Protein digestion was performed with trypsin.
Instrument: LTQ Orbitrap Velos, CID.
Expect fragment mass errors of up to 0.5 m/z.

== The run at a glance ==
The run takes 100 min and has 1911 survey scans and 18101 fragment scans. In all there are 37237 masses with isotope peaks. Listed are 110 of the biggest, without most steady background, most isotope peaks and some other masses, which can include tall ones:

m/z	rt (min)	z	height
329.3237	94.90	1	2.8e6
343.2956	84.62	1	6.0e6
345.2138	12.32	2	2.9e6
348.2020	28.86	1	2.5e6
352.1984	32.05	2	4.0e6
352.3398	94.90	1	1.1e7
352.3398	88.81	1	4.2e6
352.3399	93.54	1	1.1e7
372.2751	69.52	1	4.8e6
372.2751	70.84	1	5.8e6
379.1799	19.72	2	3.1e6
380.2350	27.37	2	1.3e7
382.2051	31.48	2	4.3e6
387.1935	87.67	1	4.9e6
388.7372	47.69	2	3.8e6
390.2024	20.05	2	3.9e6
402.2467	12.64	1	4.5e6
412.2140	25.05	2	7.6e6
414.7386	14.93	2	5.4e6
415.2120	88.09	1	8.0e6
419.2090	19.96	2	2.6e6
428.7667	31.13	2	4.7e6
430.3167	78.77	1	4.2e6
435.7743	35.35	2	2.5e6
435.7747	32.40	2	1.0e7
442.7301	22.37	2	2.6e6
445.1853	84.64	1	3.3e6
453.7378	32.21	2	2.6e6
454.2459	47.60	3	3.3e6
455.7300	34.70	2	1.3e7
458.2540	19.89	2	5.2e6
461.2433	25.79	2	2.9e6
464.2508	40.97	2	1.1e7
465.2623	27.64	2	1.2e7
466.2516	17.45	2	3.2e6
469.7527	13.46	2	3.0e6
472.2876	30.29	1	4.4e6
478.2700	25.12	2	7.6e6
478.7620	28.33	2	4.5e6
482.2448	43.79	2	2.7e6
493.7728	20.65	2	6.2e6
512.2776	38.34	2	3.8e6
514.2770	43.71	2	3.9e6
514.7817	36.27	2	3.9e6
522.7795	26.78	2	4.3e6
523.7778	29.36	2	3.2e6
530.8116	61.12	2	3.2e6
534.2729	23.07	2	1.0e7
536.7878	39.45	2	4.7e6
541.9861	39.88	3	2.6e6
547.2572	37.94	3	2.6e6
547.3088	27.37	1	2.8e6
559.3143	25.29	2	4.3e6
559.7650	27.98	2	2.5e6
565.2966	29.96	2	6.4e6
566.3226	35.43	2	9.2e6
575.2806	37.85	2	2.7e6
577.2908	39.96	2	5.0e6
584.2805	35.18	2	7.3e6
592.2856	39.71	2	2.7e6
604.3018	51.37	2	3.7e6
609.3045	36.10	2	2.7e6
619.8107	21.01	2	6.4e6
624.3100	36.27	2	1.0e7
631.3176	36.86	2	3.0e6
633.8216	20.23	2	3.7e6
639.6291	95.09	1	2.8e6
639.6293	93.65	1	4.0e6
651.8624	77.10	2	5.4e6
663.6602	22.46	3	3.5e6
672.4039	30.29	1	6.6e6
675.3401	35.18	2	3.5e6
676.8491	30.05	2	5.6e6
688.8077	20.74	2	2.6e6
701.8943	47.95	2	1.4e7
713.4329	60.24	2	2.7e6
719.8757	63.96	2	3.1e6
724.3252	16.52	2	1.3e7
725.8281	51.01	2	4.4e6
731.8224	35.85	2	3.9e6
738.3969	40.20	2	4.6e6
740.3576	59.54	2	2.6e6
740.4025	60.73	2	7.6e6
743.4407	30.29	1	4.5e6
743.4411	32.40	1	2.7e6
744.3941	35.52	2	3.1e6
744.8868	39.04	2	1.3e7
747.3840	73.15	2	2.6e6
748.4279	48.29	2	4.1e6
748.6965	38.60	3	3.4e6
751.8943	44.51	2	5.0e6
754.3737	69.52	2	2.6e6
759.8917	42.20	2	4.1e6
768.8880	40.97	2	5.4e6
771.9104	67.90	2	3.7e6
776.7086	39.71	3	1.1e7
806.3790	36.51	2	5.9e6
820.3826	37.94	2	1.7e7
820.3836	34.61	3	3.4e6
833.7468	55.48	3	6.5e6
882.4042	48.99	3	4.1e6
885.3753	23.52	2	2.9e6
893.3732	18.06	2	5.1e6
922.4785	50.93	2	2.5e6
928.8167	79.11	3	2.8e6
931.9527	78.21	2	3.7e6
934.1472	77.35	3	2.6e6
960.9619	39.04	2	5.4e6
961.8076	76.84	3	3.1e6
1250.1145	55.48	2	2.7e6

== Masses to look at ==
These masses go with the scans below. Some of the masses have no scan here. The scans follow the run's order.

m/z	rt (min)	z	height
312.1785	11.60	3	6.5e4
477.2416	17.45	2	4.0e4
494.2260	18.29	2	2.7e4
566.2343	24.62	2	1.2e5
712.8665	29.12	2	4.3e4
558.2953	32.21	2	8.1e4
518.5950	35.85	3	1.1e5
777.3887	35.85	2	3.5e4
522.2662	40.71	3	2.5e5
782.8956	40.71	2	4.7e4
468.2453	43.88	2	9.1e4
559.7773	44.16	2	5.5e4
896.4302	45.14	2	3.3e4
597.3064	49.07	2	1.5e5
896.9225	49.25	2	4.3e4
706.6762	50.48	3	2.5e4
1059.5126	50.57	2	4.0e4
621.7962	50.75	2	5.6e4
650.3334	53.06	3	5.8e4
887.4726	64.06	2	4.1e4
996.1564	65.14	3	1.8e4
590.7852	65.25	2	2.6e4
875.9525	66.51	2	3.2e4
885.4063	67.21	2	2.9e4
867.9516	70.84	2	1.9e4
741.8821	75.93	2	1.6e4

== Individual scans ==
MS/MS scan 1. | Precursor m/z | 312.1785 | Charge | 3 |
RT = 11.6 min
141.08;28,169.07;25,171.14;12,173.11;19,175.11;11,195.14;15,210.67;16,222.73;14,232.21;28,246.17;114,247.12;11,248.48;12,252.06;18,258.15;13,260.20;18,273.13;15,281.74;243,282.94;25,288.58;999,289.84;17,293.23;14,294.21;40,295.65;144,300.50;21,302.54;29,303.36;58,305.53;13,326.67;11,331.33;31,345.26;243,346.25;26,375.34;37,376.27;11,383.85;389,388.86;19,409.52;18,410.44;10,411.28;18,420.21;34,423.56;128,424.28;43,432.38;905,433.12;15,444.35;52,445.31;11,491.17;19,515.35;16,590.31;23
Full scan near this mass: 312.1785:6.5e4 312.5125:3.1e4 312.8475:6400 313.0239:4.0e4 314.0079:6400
Suggested sequence: APNHAVVAR
Confidence: near certain
Fragment matches: 141.08 [a2]; 169.07 [b2]; 246.17 [y2]; 288.58 [y8+++]; 295.65 [b6++]; 345.26 [y3]; 383.85 [y7++]; 420.21 [b4]; 432.38 [y8++]; 444.35 [y4]; 445.31 [y4 iso1]; 590.31 [b6]

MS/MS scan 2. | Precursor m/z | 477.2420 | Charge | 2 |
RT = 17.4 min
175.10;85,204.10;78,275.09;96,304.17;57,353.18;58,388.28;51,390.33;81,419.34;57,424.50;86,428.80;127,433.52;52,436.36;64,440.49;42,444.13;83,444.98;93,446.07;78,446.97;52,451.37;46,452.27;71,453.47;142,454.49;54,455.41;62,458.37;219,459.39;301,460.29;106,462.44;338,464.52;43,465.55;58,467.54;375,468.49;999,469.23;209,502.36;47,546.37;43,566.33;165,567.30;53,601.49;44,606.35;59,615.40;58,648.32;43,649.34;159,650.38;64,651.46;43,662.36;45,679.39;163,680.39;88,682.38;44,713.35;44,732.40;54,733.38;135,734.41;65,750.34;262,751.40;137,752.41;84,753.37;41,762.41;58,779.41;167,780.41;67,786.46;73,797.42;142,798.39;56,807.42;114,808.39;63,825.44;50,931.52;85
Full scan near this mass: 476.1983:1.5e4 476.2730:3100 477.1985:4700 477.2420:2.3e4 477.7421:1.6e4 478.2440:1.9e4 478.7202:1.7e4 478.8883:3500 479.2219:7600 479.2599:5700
Suggested sequence: not identified

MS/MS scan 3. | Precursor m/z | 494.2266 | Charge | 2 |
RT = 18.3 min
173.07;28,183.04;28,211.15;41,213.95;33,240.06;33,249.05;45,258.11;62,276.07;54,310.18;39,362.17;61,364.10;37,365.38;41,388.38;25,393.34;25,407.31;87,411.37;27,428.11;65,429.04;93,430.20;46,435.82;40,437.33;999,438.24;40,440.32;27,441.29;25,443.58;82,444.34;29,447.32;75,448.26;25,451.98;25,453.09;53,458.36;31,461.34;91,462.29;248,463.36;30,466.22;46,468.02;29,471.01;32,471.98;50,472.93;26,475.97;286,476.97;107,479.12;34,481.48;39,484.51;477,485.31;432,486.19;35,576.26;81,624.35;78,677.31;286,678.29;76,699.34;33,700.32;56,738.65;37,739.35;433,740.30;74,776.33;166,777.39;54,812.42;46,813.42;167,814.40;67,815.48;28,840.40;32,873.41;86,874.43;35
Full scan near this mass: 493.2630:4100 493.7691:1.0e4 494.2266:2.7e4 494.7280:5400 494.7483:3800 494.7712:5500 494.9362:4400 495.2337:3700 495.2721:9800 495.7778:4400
Suggested sequence: TM(ox)DYVNTK
Confidence: near certain
Fragment matches: 249.05 [b2]; 362.17 [y3]; 364.10 [b3]; 443.58 [y7++]; 461.34 [y4]; 624.35 [y5]; 739.35 [y6]; 740.30 [b6]; 813.42 [a7]

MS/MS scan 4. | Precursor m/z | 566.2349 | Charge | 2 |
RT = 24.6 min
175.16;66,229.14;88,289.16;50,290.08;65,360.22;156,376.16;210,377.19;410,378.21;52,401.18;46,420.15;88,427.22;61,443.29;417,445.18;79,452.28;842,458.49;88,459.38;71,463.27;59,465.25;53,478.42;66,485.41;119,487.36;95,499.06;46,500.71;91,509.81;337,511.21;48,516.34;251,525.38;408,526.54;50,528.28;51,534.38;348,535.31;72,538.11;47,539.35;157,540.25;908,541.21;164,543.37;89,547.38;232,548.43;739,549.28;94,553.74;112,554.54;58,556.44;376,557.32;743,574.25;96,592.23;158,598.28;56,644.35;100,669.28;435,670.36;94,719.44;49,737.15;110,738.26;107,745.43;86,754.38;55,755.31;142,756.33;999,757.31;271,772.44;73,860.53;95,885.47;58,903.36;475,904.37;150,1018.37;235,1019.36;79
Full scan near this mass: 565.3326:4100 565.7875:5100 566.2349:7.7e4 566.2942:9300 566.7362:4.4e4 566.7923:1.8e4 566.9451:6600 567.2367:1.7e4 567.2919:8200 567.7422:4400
Suggested sequence: LDM(ox)SEYSDR
Confidence: near certain
Fragment matches: 175.16 [y1]; 229.14 [b2]; 290.08 [y2]; 360.22 [y3-NH3]; 376.16 [b3]; 377.19 [y3]; 378.21 [y3 iso1]; 445.18 [b4-H2O]; 452.28 [y7++]; 463.27 [b4]; 500.71 [y8-H2O++]; 509.81 [y8++]; 540.25 [y4]; 541.21 [y4 iso1]; 557.32 [p-H2O++]; 574.25 [b5-H2O]; 592.23 [b5]; 669.28 [y5]; 670.36 [y5 iso1]; 755.31 [b6]; 756.33 [y6]; 757.31 [y6 iso1]; 885.47 [y7-H2O]; 903.36 [y7]; 904.37 [y7 iso1]; 1018.37 [y8]; 1019.36 [y8 iso1]

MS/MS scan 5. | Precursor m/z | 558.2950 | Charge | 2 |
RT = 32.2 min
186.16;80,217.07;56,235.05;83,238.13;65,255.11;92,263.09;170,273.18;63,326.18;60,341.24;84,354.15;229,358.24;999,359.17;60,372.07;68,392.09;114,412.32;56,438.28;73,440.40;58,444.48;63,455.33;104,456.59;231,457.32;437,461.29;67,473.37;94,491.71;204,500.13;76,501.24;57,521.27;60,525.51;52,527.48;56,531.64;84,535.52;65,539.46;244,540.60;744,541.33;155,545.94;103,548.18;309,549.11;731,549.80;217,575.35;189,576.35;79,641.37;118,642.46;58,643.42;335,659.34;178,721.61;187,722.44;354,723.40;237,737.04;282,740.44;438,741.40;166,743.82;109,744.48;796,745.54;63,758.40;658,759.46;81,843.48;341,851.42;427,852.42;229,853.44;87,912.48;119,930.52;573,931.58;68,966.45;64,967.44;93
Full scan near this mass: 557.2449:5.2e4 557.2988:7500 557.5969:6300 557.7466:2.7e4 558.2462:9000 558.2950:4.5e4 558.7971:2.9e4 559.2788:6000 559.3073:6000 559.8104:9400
Suggested sequence: GQSVTWVPNK
Confidence: near certain
Fragment matches: 186.16 [b2]; 255.11 [b3-H2O]; 273.18 [b3]; 341.24 [y3-NH3]; 354.15 [b4-H2O]; 358.24 [y3]; 359.17 [y3 iso1]; 372.07 [b4]; 455.33 [b5-H2O]; 457.32 [y4]; 473.37 [b5]; 549.11 [p-H2O++]; 641.37 [b6-H2O]; 643.42 [y5]; 659.34 [b6]; 740.44 [b7-H2O]; 744.48 [y6]; 745.54 [y6 iso1]; 758.40 [b7]; 759.46 [b7 iso1]; 843.48 [y7]; 912.48 [y8-H2O]; 930.52 [y8]; 931.58 [y8 iso1]

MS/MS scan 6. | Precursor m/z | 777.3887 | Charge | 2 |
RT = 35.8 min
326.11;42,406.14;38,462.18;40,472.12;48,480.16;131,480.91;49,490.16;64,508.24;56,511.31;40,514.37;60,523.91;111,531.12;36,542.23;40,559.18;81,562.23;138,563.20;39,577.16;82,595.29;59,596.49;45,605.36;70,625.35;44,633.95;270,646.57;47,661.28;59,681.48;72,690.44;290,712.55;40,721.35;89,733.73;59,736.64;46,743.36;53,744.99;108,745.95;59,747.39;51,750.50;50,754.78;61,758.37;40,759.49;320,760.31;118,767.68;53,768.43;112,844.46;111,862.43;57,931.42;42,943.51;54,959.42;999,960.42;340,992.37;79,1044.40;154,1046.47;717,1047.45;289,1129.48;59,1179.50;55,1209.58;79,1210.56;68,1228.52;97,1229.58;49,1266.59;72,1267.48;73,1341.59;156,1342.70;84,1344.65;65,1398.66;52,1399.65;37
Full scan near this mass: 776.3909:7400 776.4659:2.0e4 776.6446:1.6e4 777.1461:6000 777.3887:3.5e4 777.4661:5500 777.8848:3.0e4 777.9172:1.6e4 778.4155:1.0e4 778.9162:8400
Suggested sequence: SSLGYSPSNVHVIGH
Confidence: near certain
Fragment matches: 326.11 [y3]; 480.16 [a5 or y9++]; 490.16 [b5-H2O]; 508.24 [b5]; 523.91 [y10++]; 562.23 [y5]; 563.20 [y5 iso1]; 577.16 [b6-H2O]; 595.29 [b6]; 605.36 [y11++]; 633.95 [y12++]; 661.28 [y6]; 690.44 [y13++]; 758.37 [y7-NH3]; 768.43 [p-H2O++]; 844.46 [y8-H2O]; 862.43 [y8]; 959.42 [y9]; 960.42 [y9 iso1]; 992.37 [b10]; 1046.47 [y10]; 1047.45 [y10 iso1]; 1129.48 [b11]; 1209.58 [y11]; 1228.52 [b12]; 1229.58 [b12 iso1]; 1266.59 [y12]; 1341.59 [b13]; 1342.70 [b13 iso1]; 1398.66 [b14]; 1399.65 [b14 iso1]

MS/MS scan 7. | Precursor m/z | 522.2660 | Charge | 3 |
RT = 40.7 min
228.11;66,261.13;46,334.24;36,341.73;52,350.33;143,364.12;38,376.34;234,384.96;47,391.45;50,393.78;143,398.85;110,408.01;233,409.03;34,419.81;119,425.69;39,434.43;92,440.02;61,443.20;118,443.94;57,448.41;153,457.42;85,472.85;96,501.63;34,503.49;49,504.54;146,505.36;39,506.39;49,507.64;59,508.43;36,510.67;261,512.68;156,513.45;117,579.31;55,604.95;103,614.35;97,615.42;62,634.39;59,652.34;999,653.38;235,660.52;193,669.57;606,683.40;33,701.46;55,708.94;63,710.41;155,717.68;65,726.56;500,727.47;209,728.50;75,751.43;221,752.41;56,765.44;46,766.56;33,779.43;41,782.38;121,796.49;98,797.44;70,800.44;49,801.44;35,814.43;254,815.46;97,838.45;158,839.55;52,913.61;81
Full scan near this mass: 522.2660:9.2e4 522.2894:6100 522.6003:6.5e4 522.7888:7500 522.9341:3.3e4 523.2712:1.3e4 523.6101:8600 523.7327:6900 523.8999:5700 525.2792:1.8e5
Suggested sequence: LNEKEISVEDFNK
Confidence: near certain
Fragment matches: 228.11 [b2]; 261.13 [y2]; 376.34 [y6++]; 398.85 [b7-H2O++]; 408.01 [b7++]; 419.81 [y7++]; 448.41 [b8-H2O++]; 457.42 [b8++]; 579.31 [b10++]; 604.95 [y10++]; 614.35 [b5]; 634.39 [y5-H2O]; 652.34 [y5]; 653.38 [y5 iso1]; 660.52 [y11-H2O++]; 669.57 [y11++]; 726.56 [y12++]; 751.43 [y6]; 752.41 [y6 iso1]; 796.49 [b7-H2O]; 814.43 [b7]; 815.46 [b7 iso1]; 838.45 [y7]; 839.55 [y7 iso1]; 913.61 [b8]

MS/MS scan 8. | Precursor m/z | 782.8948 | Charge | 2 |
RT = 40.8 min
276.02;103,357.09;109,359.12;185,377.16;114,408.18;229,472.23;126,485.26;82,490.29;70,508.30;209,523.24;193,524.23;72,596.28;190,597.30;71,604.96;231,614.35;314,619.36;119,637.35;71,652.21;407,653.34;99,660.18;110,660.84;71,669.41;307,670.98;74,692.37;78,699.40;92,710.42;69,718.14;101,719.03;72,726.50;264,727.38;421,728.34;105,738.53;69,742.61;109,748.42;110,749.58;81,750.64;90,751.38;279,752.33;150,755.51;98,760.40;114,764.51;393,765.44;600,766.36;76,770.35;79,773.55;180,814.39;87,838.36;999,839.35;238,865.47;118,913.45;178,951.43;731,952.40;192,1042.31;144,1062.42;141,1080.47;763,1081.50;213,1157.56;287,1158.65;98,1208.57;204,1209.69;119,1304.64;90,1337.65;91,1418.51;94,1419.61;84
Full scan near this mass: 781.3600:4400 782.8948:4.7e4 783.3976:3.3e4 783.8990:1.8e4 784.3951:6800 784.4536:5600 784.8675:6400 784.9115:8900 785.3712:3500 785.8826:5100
Same neutral mass as scan 7, in a different charge state and at about the same time. The peaks in common include that scan's b7, b8, y5, y6, y7, y10++, y11++ and y12++.
Suggested sequence: LNEKEISVEDFNK
Confidence: near certain
Fragment matches: 357.09 [b3]; 408.18 [y3]; 485.26 [b4]; 523.24 [y4]; 524.23 [y4 iso1]; 596.28 [b5-H2O]; 604.96 [y10++]; 614.35 [b5]; 652.21 [y5]; 653.34 [y5 iso1]; 669.41 [y11++]; 699.40 [a6]; 710.42 [b6-NH3]; 726.50 [y12++]; 727.38 [b6]; 728.34 [b6 iso1]; 751.38 [y6]; 752.33 [y6 iso1]; 814.39 [b7]; 838.36 [y7]; 839.35 [y7 iso1]; 913.45 [b8]; 951.43 [y8]; 952.40 [y8 iso1]; 1080.47 [y9]; 1081.50 [y9 iso1]; 1157.56 [b10]; 1158.65 [b10 iso1]; 1208.57 [y10]; 1209.69 [y10 iso1]; 1304.64 [b11]; 1337.65 [y11]; 1418.51 [b12]; 1419.61 [b12 iso1]

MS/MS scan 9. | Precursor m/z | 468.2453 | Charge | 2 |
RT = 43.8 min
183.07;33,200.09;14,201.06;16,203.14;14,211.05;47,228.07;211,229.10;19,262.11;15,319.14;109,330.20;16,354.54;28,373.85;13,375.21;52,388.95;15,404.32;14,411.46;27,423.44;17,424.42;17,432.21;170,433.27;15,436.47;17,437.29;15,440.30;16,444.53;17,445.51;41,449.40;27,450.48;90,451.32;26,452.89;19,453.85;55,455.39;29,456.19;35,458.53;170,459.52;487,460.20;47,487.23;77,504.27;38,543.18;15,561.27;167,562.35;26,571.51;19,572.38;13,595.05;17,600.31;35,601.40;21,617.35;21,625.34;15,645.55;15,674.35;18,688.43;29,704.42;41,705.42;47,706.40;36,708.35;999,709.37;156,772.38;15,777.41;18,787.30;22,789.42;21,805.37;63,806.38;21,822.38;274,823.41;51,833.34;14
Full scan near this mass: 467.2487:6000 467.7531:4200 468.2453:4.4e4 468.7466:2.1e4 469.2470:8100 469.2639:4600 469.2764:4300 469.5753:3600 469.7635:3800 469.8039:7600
Suggested sequence: INFEIGDK
Confidence: near certain
Fragment matches: 211.05 [b2-NH3]; 228.07 [b2]; 319.14 [y3]; 375.21 [b3]; 432.21 [y4]; 433.27 [y4 iso1]; 459.52 [p-H2O++]; 487.23 [b4-NH3]; 504.27 [b4]; 561.27 [y5]; 562.35 [y5 iso1]; 600.31 [b5-NH3]; 617.35 [b5]; 708.35 [y6]; 709.37 [y6 iso1]; 789.42 [b7]; 805.37 [y7-NH3]; 806.38 [y7-NH3 iso1]; 822.38 [y7]; 823.41 [y7 iso1]

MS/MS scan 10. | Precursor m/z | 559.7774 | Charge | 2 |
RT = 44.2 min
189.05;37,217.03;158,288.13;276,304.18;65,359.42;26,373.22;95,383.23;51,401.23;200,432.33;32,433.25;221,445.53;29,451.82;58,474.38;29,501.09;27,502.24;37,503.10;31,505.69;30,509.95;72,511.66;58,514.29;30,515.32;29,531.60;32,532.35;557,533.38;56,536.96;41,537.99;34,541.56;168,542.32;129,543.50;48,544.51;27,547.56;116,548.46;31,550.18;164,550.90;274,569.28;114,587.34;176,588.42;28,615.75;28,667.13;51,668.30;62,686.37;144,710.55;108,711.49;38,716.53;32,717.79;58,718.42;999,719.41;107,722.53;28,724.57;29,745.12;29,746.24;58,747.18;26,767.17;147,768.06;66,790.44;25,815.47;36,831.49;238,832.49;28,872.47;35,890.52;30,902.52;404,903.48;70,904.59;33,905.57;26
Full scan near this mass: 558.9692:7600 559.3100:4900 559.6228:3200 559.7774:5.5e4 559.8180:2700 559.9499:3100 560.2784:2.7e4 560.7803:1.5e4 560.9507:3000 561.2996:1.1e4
Suggested sequence: SEALWVEER
Confidence: near certain
Fragment matches: 189.05 [a2]; 217.03 [b2]; 288.13 [b3]; 304.18 [y2]; 373.22 [a4]; 383.23 [b4-H2O]; 401.23 [b4]; 433.25 [y3]; 451.82 [y7++]; 514.29 [y4-H2O]; 532.35 [y4]; 533.38 [y4 iso1]; 550.90 [p-H2O++]; 569.28 [b5-H2O]; 587.34 [b5]; 588.42 [b5 iso1]; 668.30 [b6-H2O]; 686.37 [b6]; 718.42 [y5]; 719.41 [y5 iso1]; 815.47 [b7]; 831.49 [y6]; 832.49 [y6 iso1]; 902.52 [y7]; 903.48 [y7 iso1]

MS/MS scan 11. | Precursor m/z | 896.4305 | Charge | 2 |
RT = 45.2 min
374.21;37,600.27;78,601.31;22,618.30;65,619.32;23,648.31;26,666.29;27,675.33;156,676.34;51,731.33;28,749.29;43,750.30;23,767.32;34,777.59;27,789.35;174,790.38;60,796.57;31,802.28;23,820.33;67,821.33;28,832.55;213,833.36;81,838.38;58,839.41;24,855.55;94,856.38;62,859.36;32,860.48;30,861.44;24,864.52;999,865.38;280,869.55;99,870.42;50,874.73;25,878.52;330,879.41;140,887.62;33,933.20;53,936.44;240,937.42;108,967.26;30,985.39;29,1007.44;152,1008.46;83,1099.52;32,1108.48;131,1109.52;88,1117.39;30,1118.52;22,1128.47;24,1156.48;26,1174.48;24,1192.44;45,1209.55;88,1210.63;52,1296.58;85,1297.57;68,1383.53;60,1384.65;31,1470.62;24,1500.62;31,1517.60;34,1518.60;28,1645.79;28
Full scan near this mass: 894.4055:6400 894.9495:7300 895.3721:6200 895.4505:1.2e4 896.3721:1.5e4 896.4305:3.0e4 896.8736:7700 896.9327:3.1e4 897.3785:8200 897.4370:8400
Suggested sequence: YGTSSSTTAFNGPFVQK
Confidence: near certain
Fragment matches: 374.21 [y3]; 600.27 [y5-H2O]; 618.30 [y5]; 619.32 [y5 iso1]; 666.29 [b7-H2O]; 675.33 [y6]; 676.34 [y6 iso1]; 767.32 [b8-H2O]; 789.35 [y7]; 790.38 [y7 iso1]; 838.38 [b9-H2O]; 839.41 [b9-H2O iso1]; 936.44 [y8]; 937.42 [y8 iso1]; 985.39 [b10-H2O]; 1007.44 [y9]; 1008.46 [y9 iso1]; 1099.52 [b11-H2O]; 1108.48 [y10]; 1109.52 [y10 iso1]; 1117.39 [b11]; 1118.52 [b11 iso1]; 1156.48 [b12-H2O]; 1174.48 [b12]; 1192.44 [y11-NH3]; 1209.55 [y11]; 1210.63 [y11 iso1]; 1296.58 [y12]; 1297.57 [y12 iso1]; 1383.53 [y13]; 1384.65 [y13 iso1]; 1470.62 [y14]; 1500.62 [b15-NH3]; 1517.60 [b15]; 1518.60 [b15 iso1]; 1645.79 [b16]

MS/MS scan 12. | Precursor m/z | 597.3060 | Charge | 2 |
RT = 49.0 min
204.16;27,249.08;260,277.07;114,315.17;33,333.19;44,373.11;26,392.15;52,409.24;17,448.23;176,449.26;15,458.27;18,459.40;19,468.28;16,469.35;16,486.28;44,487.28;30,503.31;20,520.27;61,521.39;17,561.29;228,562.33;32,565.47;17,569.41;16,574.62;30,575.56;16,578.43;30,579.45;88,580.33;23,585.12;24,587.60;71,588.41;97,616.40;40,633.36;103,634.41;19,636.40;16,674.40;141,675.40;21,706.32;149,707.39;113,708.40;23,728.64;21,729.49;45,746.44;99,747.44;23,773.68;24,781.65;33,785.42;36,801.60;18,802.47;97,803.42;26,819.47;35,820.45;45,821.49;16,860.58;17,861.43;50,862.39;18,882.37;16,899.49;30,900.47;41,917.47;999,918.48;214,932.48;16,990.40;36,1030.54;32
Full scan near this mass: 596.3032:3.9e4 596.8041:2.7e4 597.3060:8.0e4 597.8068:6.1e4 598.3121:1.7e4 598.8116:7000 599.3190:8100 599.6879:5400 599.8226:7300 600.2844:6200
Suggested sequence: YIDQLIDEGK
Confidence: near certain
Fragment matches: 204.16 [y2]; 249.08 [a2]; 277.07 [b2]; 315.17 [y3-H2O]; 333.19 [y3]; 392.15 [b3]; 448.23 [y4]; 449.26 [y4 iso1]; 503.31 [b4-NH3]; 520.27 [b4]; 521.39 [b4 iso1]; 561.29 [y5]; 562.33 [y5 iso1]; 588.41 [p-H2O++]; 616.40 [b5-NH3]; 633.36 [b5]; 634.41 [b5 iso1]; 674.40 [y6]; 675.40 [y6 iso1]; 729.49 [b6-NH3]; 746.44 [b6]; 747.44 [b6 iso1]; 785.42 [y7-NH3]; 802.47 [y7]; 803.42 [y7 iso1]; 861.43 [b7]; 862.39 [b7 iso1]; 899.49 [y8-H2O]; 900.47 [y8-NH3]; 917.47 [y8]; 918.48 [y8 iso1]; 990.40 [b8]

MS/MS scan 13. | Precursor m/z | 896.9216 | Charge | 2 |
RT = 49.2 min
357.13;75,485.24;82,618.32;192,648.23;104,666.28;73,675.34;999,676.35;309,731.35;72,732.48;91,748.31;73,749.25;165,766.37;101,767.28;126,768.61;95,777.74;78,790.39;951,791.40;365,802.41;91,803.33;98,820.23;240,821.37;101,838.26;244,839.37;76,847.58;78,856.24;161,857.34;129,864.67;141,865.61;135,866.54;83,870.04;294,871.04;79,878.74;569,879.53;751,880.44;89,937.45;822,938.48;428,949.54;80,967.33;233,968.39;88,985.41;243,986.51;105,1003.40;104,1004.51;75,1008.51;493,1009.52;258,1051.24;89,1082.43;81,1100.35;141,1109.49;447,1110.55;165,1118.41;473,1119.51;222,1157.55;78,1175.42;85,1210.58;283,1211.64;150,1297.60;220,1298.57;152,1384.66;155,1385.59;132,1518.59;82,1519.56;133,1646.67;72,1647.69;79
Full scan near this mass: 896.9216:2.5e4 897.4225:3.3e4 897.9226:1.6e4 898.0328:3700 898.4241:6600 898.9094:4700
Suggested sequence: YGTSSSTTAFN(deam)GPFVQK
Confidence: near certain
Fragment matches: 357.13 [y3-NH3]; 618.32 [y5]; 666.28 [b7-H2O]; 675.34 [y6]; 676.35 [y6 iso1]; 767.28 [b8-H2O]; 777.74 [y15-H2O++]; 790.39 [y7]; 791.40 [y7 iso1]; 838.26 [b9-H2O]; 839.37 [b9-H2O iso1]; 856.24 [b9]; 937.45 [y8]; 938.48 [y8 iso1]; 985.41 [b10-H2O]; 986.51 [b10-H2O iso1]; 1003.40 [b10]; 1004.51 [b10 iso1]; 1008.51 [y9]; 1009.52 [y9 iso1]; 1100.35 [b11-H2O]; 1109.49 [y10]; 1110.55 [y10 iso1]; 1118.41 [b11]; 1119.51 [b11 iso1]; 1157.55 [b12-H2O]; 1175.42 [b12]; 1210.58 [y11]; 1211.64 [y11 iso1]; 1297.60 [y12]; 1298.57 [y12 iso1]; 1384.66 [y13]; 1385.59 [y13 iso1]; 1518.59 [b15]; 1646.67 [b16]; 1647.69 [b16 iso1]

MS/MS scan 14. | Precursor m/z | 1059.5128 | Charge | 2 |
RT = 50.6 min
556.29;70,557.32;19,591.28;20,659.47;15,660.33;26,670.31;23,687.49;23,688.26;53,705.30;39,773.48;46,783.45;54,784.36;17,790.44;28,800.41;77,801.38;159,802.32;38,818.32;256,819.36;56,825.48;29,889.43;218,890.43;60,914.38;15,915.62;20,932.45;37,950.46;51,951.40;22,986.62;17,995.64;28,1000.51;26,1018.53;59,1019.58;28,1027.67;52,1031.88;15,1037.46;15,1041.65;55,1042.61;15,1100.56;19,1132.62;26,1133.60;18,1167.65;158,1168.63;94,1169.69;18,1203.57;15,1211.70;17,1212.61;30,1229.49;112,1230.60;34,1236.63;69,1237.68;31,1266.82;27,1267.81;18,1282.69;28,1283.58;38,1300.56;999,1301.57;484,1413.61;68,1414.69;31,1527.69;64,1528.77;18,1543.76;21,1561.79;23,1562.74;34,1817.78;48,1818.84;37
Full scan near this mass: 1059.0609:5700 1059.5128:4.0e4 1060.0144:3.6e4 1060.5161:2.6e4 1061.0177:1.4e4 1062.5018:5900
Suggested sequence: AGYGELNIPANEPGSSIM(ox)PGK
Confidence: near certain
Fragment matches: 688.26 [b7-NH3]; 705.30 [b7]; 790.44 [a8]; 800.41 [b8-H2O]; 801.38 [b8-NH3]; 802.32 [b8-NH3 iso1]; 818.32 [b8]; 819.36 [b8 iso1]; 889.43 [y9]; 890.43 [y9 iso1]; 995.64 [y19++]; 1000.51 [y10-H2O]; 1018.53 [y10]; 1019.58 [y10 iso1]; 1100.56 [b11]; 1132.62 [y11]; 1133.60 [y11 iso1]; 1212.61 [b12-NH3]; 1229.49 [b12]; 1230.60 [b12 iso1]; 1282.69 [y13-H2O]; 1283.58 [y13-NH3]; 1300.56 [y13]; 1301.57 [y13 iso1]; 1413.61 [y14]; 1414.69 [y14 iso1]; 1527.69 [y15]; 1528.77 [y15 iso1]; 1817.78 [b18]; 1818.84 [b18 iso1]

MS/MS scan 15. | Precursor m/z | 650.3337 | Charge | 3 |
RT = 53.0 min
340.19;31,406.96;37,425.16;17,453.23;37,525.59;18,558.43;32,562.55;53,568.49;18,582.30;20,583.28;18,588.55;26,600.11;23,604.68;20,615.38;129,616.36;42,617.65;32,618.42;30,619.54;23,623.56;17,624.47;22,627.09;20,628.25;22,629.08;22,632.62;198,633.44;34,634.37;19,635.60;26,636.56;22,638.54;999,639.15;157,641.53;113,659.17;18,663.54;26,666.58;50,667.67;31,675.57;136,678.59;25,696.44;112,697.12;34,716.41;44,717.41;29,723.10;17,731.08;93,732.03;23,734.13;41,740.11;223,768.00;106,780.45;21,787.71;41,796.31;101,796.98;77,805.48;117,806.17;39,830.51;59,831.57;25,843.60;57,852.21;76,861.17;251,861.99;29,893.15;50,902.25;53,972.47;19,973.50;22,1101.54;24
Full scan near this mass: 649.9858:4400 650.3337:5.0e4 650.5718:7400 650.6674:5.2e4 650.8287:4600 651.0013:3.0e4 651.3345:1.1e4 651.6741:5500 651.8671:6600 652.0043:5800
Suggested sequence: EVELEDKFENTGAQLVK
Confidence: near certain
Fragment matches: 340.19 [b3-H2O]; 453.23 [b4-H2O]; 558.43 [y5]; 615.38 [y6]; 616.36 [y6 iso1]; 675.57 [y12++]; 696.44 [b12++]; 716.41 [y7]; 731.08 [y13-H2O++]; 740.11 [y13++]; 796.31 [y14++ or b14++]; 830.51 [y8]; 831.57 [y8 iso1]; 861.17 [y15++]; 1101.54 [b9-H2O]

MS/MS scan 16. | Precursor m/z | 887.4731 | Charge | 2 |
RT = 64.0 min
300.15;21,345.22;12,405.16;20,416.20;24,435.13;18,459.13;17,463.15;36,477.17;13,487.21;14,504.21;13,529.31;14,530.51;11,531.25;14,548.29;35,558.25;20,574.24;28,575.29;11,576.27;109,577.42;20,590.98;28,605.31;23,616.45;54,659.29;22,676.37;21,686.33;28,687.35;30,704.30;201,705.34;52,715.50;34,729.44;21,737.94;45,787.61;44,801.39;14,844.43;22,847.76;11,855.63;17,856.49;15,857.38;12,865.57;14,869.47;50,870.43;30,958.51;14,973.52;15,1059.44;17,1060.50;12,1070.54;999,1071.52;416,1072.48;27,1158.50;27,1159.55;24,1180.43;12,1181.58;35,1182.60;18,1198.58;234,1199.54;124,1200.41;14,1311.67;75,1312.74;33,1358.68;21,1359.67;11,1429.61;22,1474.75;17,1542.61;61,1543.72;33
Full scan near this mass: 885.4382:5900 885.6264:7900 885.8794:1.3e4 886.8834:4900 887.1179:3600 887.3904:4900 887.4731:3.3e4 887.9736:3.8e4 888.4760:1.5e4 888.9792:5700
Suggested sequence: AEVYLQPEEVSLAIGR
Confidence: near certain
Fragment matches: 300.15 [b3]; 416.20 [y4]; 463.15 [b4]; 529.31 [y5]; 548.29 [a5]; 558.25 [b5-H2O]; 576.27 [b5]; 577.42 [b5 iso1]; 616.45 [y6]; 676.37 [a6]; 686.33 [b6-H2O]; 687.35 [b6-NH3]; 704.30 [b6]; 705.34 [b6 iso1]; 715.50 [y7]; 737.94 [y13++]; 787.61 [y14++]; 801.39 [b7]; 844.43 [y8]; 1059.44 [b9]; 1060.50 [b9 iso1]; 1070.54 [y10]; 1071.52 [y10 iso1]; 1158.50 [b10]; 1159.55 [b10 iso1]; 1181.58 [y11-NH3]; 1182.60 [y11-NH3 iso1]; 1198.58 [y11]; 1199.54 [y11 iso1]; 1311.67 [y12]; 1312.74 [y12 iso1]; 1358.68 [b12]; 1359.67 [b12 iso1]; 1429.61 [b13]; 1542.61 [b14]; 1543.72 [b14 iso1]

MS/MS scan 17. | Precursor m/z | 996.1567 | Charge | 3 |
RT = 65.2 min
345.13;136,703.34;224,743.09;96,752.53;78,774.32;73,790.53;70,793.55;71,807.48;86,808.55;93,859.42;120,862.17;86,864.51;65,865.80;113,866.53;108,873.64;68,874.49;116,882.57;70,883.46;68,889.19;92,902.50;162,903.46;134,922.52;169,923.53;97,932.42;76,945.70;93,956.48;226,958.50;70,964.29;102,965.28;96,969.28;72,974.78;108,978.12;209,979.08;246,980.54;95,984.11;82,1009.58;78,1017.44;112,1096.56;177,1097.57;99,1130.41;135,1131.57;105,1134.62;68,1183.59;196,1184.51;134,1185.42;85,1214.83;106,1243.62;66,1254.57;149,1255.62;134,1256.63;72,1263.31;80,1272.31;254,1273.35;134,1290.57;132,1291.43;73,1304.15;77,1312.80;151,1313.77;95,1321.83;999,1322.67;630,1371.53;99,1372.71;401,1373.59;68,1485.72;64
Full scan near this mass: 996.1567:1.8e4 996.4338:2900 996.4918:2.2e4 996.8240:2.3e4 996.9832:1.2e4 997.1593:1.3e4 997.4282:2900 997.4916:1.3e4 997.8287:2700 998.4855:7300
Suggested sequence: not identified

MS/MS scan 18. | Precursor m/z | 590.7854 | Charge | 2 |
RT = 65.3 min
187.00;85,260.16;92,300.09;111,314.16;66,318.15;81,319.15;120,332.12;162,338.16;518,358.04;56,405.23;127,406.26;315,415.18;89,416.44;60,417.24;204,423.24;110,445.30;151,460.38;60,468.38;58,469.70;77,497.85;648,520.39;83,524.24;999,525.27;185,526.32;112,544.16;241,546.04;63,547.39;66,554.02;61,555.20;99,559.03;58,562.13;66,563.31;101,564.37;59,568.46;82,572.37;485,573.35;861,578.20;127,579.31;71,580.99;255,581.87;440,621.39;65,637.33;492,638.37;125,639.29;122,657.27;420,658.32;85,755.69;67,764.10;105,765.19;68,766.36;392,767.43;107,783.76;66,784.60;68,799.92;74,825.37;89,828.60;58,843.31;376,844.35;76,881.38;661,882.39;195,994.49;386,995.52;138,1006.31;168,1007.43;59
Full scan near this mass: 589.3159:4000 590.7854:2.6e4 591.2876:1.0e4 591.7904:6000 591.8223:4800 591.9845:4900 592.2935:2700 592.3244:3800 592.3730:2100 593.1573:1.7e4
Suggested sequence: GELDELWYR
Confidence: near certain
Fragment matches: 187.00 [b2]; 300.09 [b3]; 319.15 [y4++]; 338.16 [y2]; 415.18 [b4]; 497.85 [y7++]; 524.24 [y3]; 525.27 [y3 iso1]; 544.16 [b5]; 581.87 [p-H2O++]; 637.33 [y4]; 638.37 [y4 iso1]; 657.27 [b6]; 658.32 [b6 iso1]; 766.36 [y5]; 767.43 [y5 iso1]; 825.37 [b7-H2O]; 843.31 [b7]; 844.35 [b7 iso1]; 881.38 [y6]; 882.39 [y6 iso1]; 994.49 [y7]; 995.52 [y7 iso1]; 1006.31 [b8]; 1007.43 [b8 iso1]

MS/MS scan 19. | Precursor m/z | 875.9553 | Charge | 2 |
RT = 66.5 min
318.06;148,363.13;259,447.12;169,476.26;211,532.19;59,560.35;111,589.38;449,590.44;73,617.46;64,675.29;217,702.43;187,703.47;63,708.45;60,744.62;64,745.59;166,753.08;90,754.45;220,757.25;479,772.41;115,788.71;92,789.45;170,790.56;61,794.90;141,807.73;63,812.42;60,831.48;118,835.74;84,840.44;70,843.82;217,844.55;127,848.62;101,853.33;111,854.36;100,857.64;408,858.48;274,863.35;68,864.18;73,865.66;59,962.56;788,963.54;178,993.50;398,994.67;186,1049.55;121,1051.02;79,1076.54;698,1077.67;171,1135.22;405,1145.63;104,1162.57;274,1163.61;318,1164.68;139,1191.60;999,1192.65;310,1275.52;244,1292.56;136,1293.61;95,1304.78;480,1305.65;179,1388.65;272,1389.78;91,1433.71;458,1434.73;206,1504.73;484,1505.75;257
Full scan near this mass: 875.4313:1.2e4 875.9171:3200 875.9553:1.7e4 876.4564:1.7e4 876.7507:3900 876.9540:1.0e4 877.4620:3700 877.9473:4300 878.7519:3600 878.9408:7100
Suggested sequence: M(ox)VADLENPYILITDK
Confidence: very likely
Fragment matches: 318.06 [b3]; 363.13 [y3]; 476.26 [y4]; 589.38 [y5]; 590.44 [y5 iso1]; 675.29 [b6]; 702.43 [y6]; 703.47 [y6 iso1]; 708.45 [y12-H2O++]; 753.08 [y13++]; 789.45 [b7]; 790.56 [b7 iso1]; 865.66 [y7]; 962.56 [y8]; 963.54 [y8 iso1]; 1049.55 [b9]; 1076.54 [y9]; 1077.67 [y9 iso1]; 1162.57 [b10]; 1275.52 [b11]; 1388.65 [b12]; 1389.78 [b12 iso1]; 1433.71 [y12]; 1434.73 [y12 iso1]; 1504.73 [y13]; 1505.75 [y13 iso1]

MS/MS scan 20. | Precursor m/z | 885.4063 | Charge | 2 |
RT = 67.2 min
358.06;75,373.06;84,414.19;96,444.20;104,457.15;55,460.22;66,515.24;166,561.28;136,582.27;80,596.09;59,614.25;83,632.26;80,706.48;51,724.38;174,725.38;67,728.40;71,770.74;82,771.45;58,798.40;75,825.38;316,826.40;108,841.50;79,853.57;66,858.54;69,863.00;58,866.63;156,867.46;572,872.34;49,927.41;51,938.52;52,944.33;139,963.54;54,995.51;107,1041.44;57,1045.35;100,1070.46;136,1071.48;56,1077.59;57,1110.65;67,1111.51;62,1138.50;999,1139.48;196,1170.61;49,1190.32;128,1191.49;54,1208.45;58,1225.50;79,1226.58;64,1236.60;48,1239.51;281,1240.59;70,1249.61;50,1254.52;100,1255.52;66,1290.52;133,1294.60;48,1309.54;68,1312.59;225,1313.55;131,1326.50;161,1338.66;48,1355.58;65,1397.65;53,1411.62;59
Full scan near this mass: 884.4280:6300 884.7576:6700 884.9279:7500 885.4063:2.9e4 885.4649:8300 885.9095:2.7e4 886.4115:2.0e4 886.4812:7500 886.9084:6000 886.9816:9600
Suggested sequence: AWDASTPNESEFLFR
Confidence: near certain
Fragment matches: 373.06 [b3]; 444.20 [b4]; 582.27 [y4]; 614.25 [b6-H2O]; 632.26 [b6]; 798.40 [y6]; 825.38 [b8-H2O]; 826.40 [b8-H2O iso1]; 927.41 [y7]; 944.33 [a9]; 1138.50 [y9]; 1139.48 [y9 iso1]; 1239.51 [y10]; 1240.59 [y10 iso1]; 1309.54 [y11-NH3]; 1326.50 [y11]; 1397.65 [y12]

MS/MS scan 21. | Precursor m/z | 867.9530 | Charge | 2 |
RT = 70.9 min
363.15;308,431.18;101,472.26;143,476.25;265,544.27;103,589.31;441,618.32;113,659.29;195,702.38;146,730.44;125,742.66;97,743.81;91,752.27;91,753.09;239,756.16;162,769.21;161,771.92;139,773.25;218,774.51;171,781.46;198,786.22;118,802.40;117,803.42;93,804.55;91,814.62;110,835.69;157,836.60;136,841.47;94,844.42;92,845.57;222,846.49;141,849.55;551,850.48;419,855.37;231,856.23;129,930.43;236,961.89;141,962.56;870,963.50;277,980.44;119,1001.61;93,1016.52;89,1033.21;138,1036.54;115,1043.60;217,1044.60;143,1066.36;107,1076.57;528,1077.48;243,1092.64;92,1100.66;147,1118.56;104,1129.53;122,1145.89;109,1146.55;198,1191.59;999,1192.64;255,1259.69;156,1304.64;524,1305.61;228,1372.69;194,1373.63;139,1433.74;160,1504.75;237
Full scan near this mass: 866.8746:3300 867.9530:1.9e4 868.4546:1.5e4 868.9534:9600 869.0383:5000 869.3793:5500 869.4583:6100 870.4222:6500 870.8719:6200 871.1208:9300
Relative to scan 19, the neutral mass is about 16.00 Da lighter. Recurring here: that scan's y4, y5, y6, y8, y9, y12, y13 and y13++. Moved by the same mass: scan 19's b6 to 659.29, b7 to 773.25, b10 to 1146.55, b11 to 1259.69, b12 to 1372.69.
Suggested sequence: MVADLENPYILITDK
Confidence: near certain
Fragment matches: 363.15 [y3]; 476.25 [y4]; 589.31 [y5]; 659.29 [b6]; 702.38 [y6]; 753.09 [y13++]; 773.25 [b7]; 802.40 [y14++]; 962.56 [y8]; 963.50 [y8 iso1]; 1076.57 [y9]; 1077.48 [y9 iso1]; 1118.56 [a10]; 1129.53 [b10-NH3]; 1146.55 [b10]; 1259.69 [b11]; 1372.69 [b12]; 1373.63 [b12 iso1]; 1433.74 [y12]; 1504.75 [y13]

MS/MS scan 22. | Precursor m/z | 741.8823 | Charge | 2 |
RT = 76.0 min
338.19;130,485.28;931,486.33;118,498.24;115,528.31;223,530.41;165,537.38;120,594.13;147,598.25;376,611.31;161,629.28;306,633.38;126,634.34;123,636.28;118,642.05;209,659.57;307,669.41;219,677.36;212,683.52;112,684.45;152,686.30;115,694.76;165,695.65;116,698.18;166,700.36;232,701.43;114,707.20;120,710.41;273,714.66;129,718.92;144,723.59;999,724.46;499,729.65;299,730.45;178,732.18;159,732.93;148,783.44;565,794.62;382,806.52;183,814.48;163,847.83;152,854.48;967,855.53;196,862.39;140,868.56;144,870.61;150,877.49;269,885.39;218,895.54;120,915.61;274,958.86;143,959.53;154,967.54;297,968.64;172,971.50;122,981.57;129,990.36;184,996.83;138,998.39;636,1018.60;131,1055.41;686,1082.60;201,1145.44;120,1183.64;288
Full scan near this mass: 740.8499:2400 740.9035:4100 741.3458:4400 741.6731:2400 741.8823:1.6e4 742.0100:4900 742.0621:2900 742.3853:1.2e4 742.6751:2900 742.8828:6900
Suggested sequence: AEVTDIANAIFYR
Confidence: near certain
Fragment matches: 338.19 [y2]; 485.28 [y3]; 486.33 [y3 iso1]; 498.24 [b5-H2O]; 598.25 [y4]; 611.31 [b6-H2O]; 629.28 [b6]; 642.05 [y11++]; 669.41 [y5]; 700.36 [b7]; 701.43 [b7 iso1]; 732.93 [p-H2O++]; 783.44 [y6]; 814.48 [b8]; 854.48 [y7]; 855.53 [y7 iso1]; 885.39 [b9]; 967.54 [y8]; 968.64 [y8 iso1]; 998.39 [b10]; 1082.60 [y9]; 1183.64 [y10]

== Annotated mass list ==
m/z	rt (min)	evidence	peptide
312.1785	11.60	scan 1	APNHAVVAR
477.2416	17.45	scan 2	unassigned
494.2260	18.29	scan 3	TM(ox)DYVNTK
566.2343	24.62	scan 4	LDM(ox)SEYSDR
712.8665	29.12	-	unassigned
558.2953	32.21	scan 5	GQSVTWVPNK
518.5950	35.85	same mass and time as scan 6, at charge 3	SSLGYSPSNVHVIGH
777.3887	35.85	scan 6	SSLGYSPSNVHVIGH
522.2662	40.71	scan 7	LNEKEISVEDFNK
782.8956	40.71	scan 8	LNEKEISVEDFNK
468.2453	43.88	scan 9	INFEIGDK
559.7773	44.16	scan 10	SEALWVEER
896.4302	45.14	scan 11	YGTSSSTTAFNGPFVQK
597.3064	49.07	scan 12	YIDQLIDEGK
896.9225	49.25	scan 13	YGTSSSTTAFN(deam)GPFVQK
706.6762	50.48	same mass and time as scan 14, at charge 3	AGYGELNIPANEPGSSIM(ox)PGK
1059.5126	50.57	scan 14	AGYGELNIPANEPGSSIM(ox)PGK
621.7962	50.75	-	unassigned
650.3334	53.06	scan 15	EVELEDKFENTGAQLVK
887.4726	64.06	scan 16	AEVYLQPEEVSLAIGR
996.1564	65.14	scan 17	unassigned
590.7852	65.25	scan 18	GELDELWYR
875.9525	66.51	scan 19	M(ox)VADLENPYILITDK
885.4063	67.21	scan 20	AWDASTPNESEFLFR
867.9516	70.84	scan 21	MVADLENPYILITDK
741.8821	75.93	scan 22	AEVTDIANAIFYR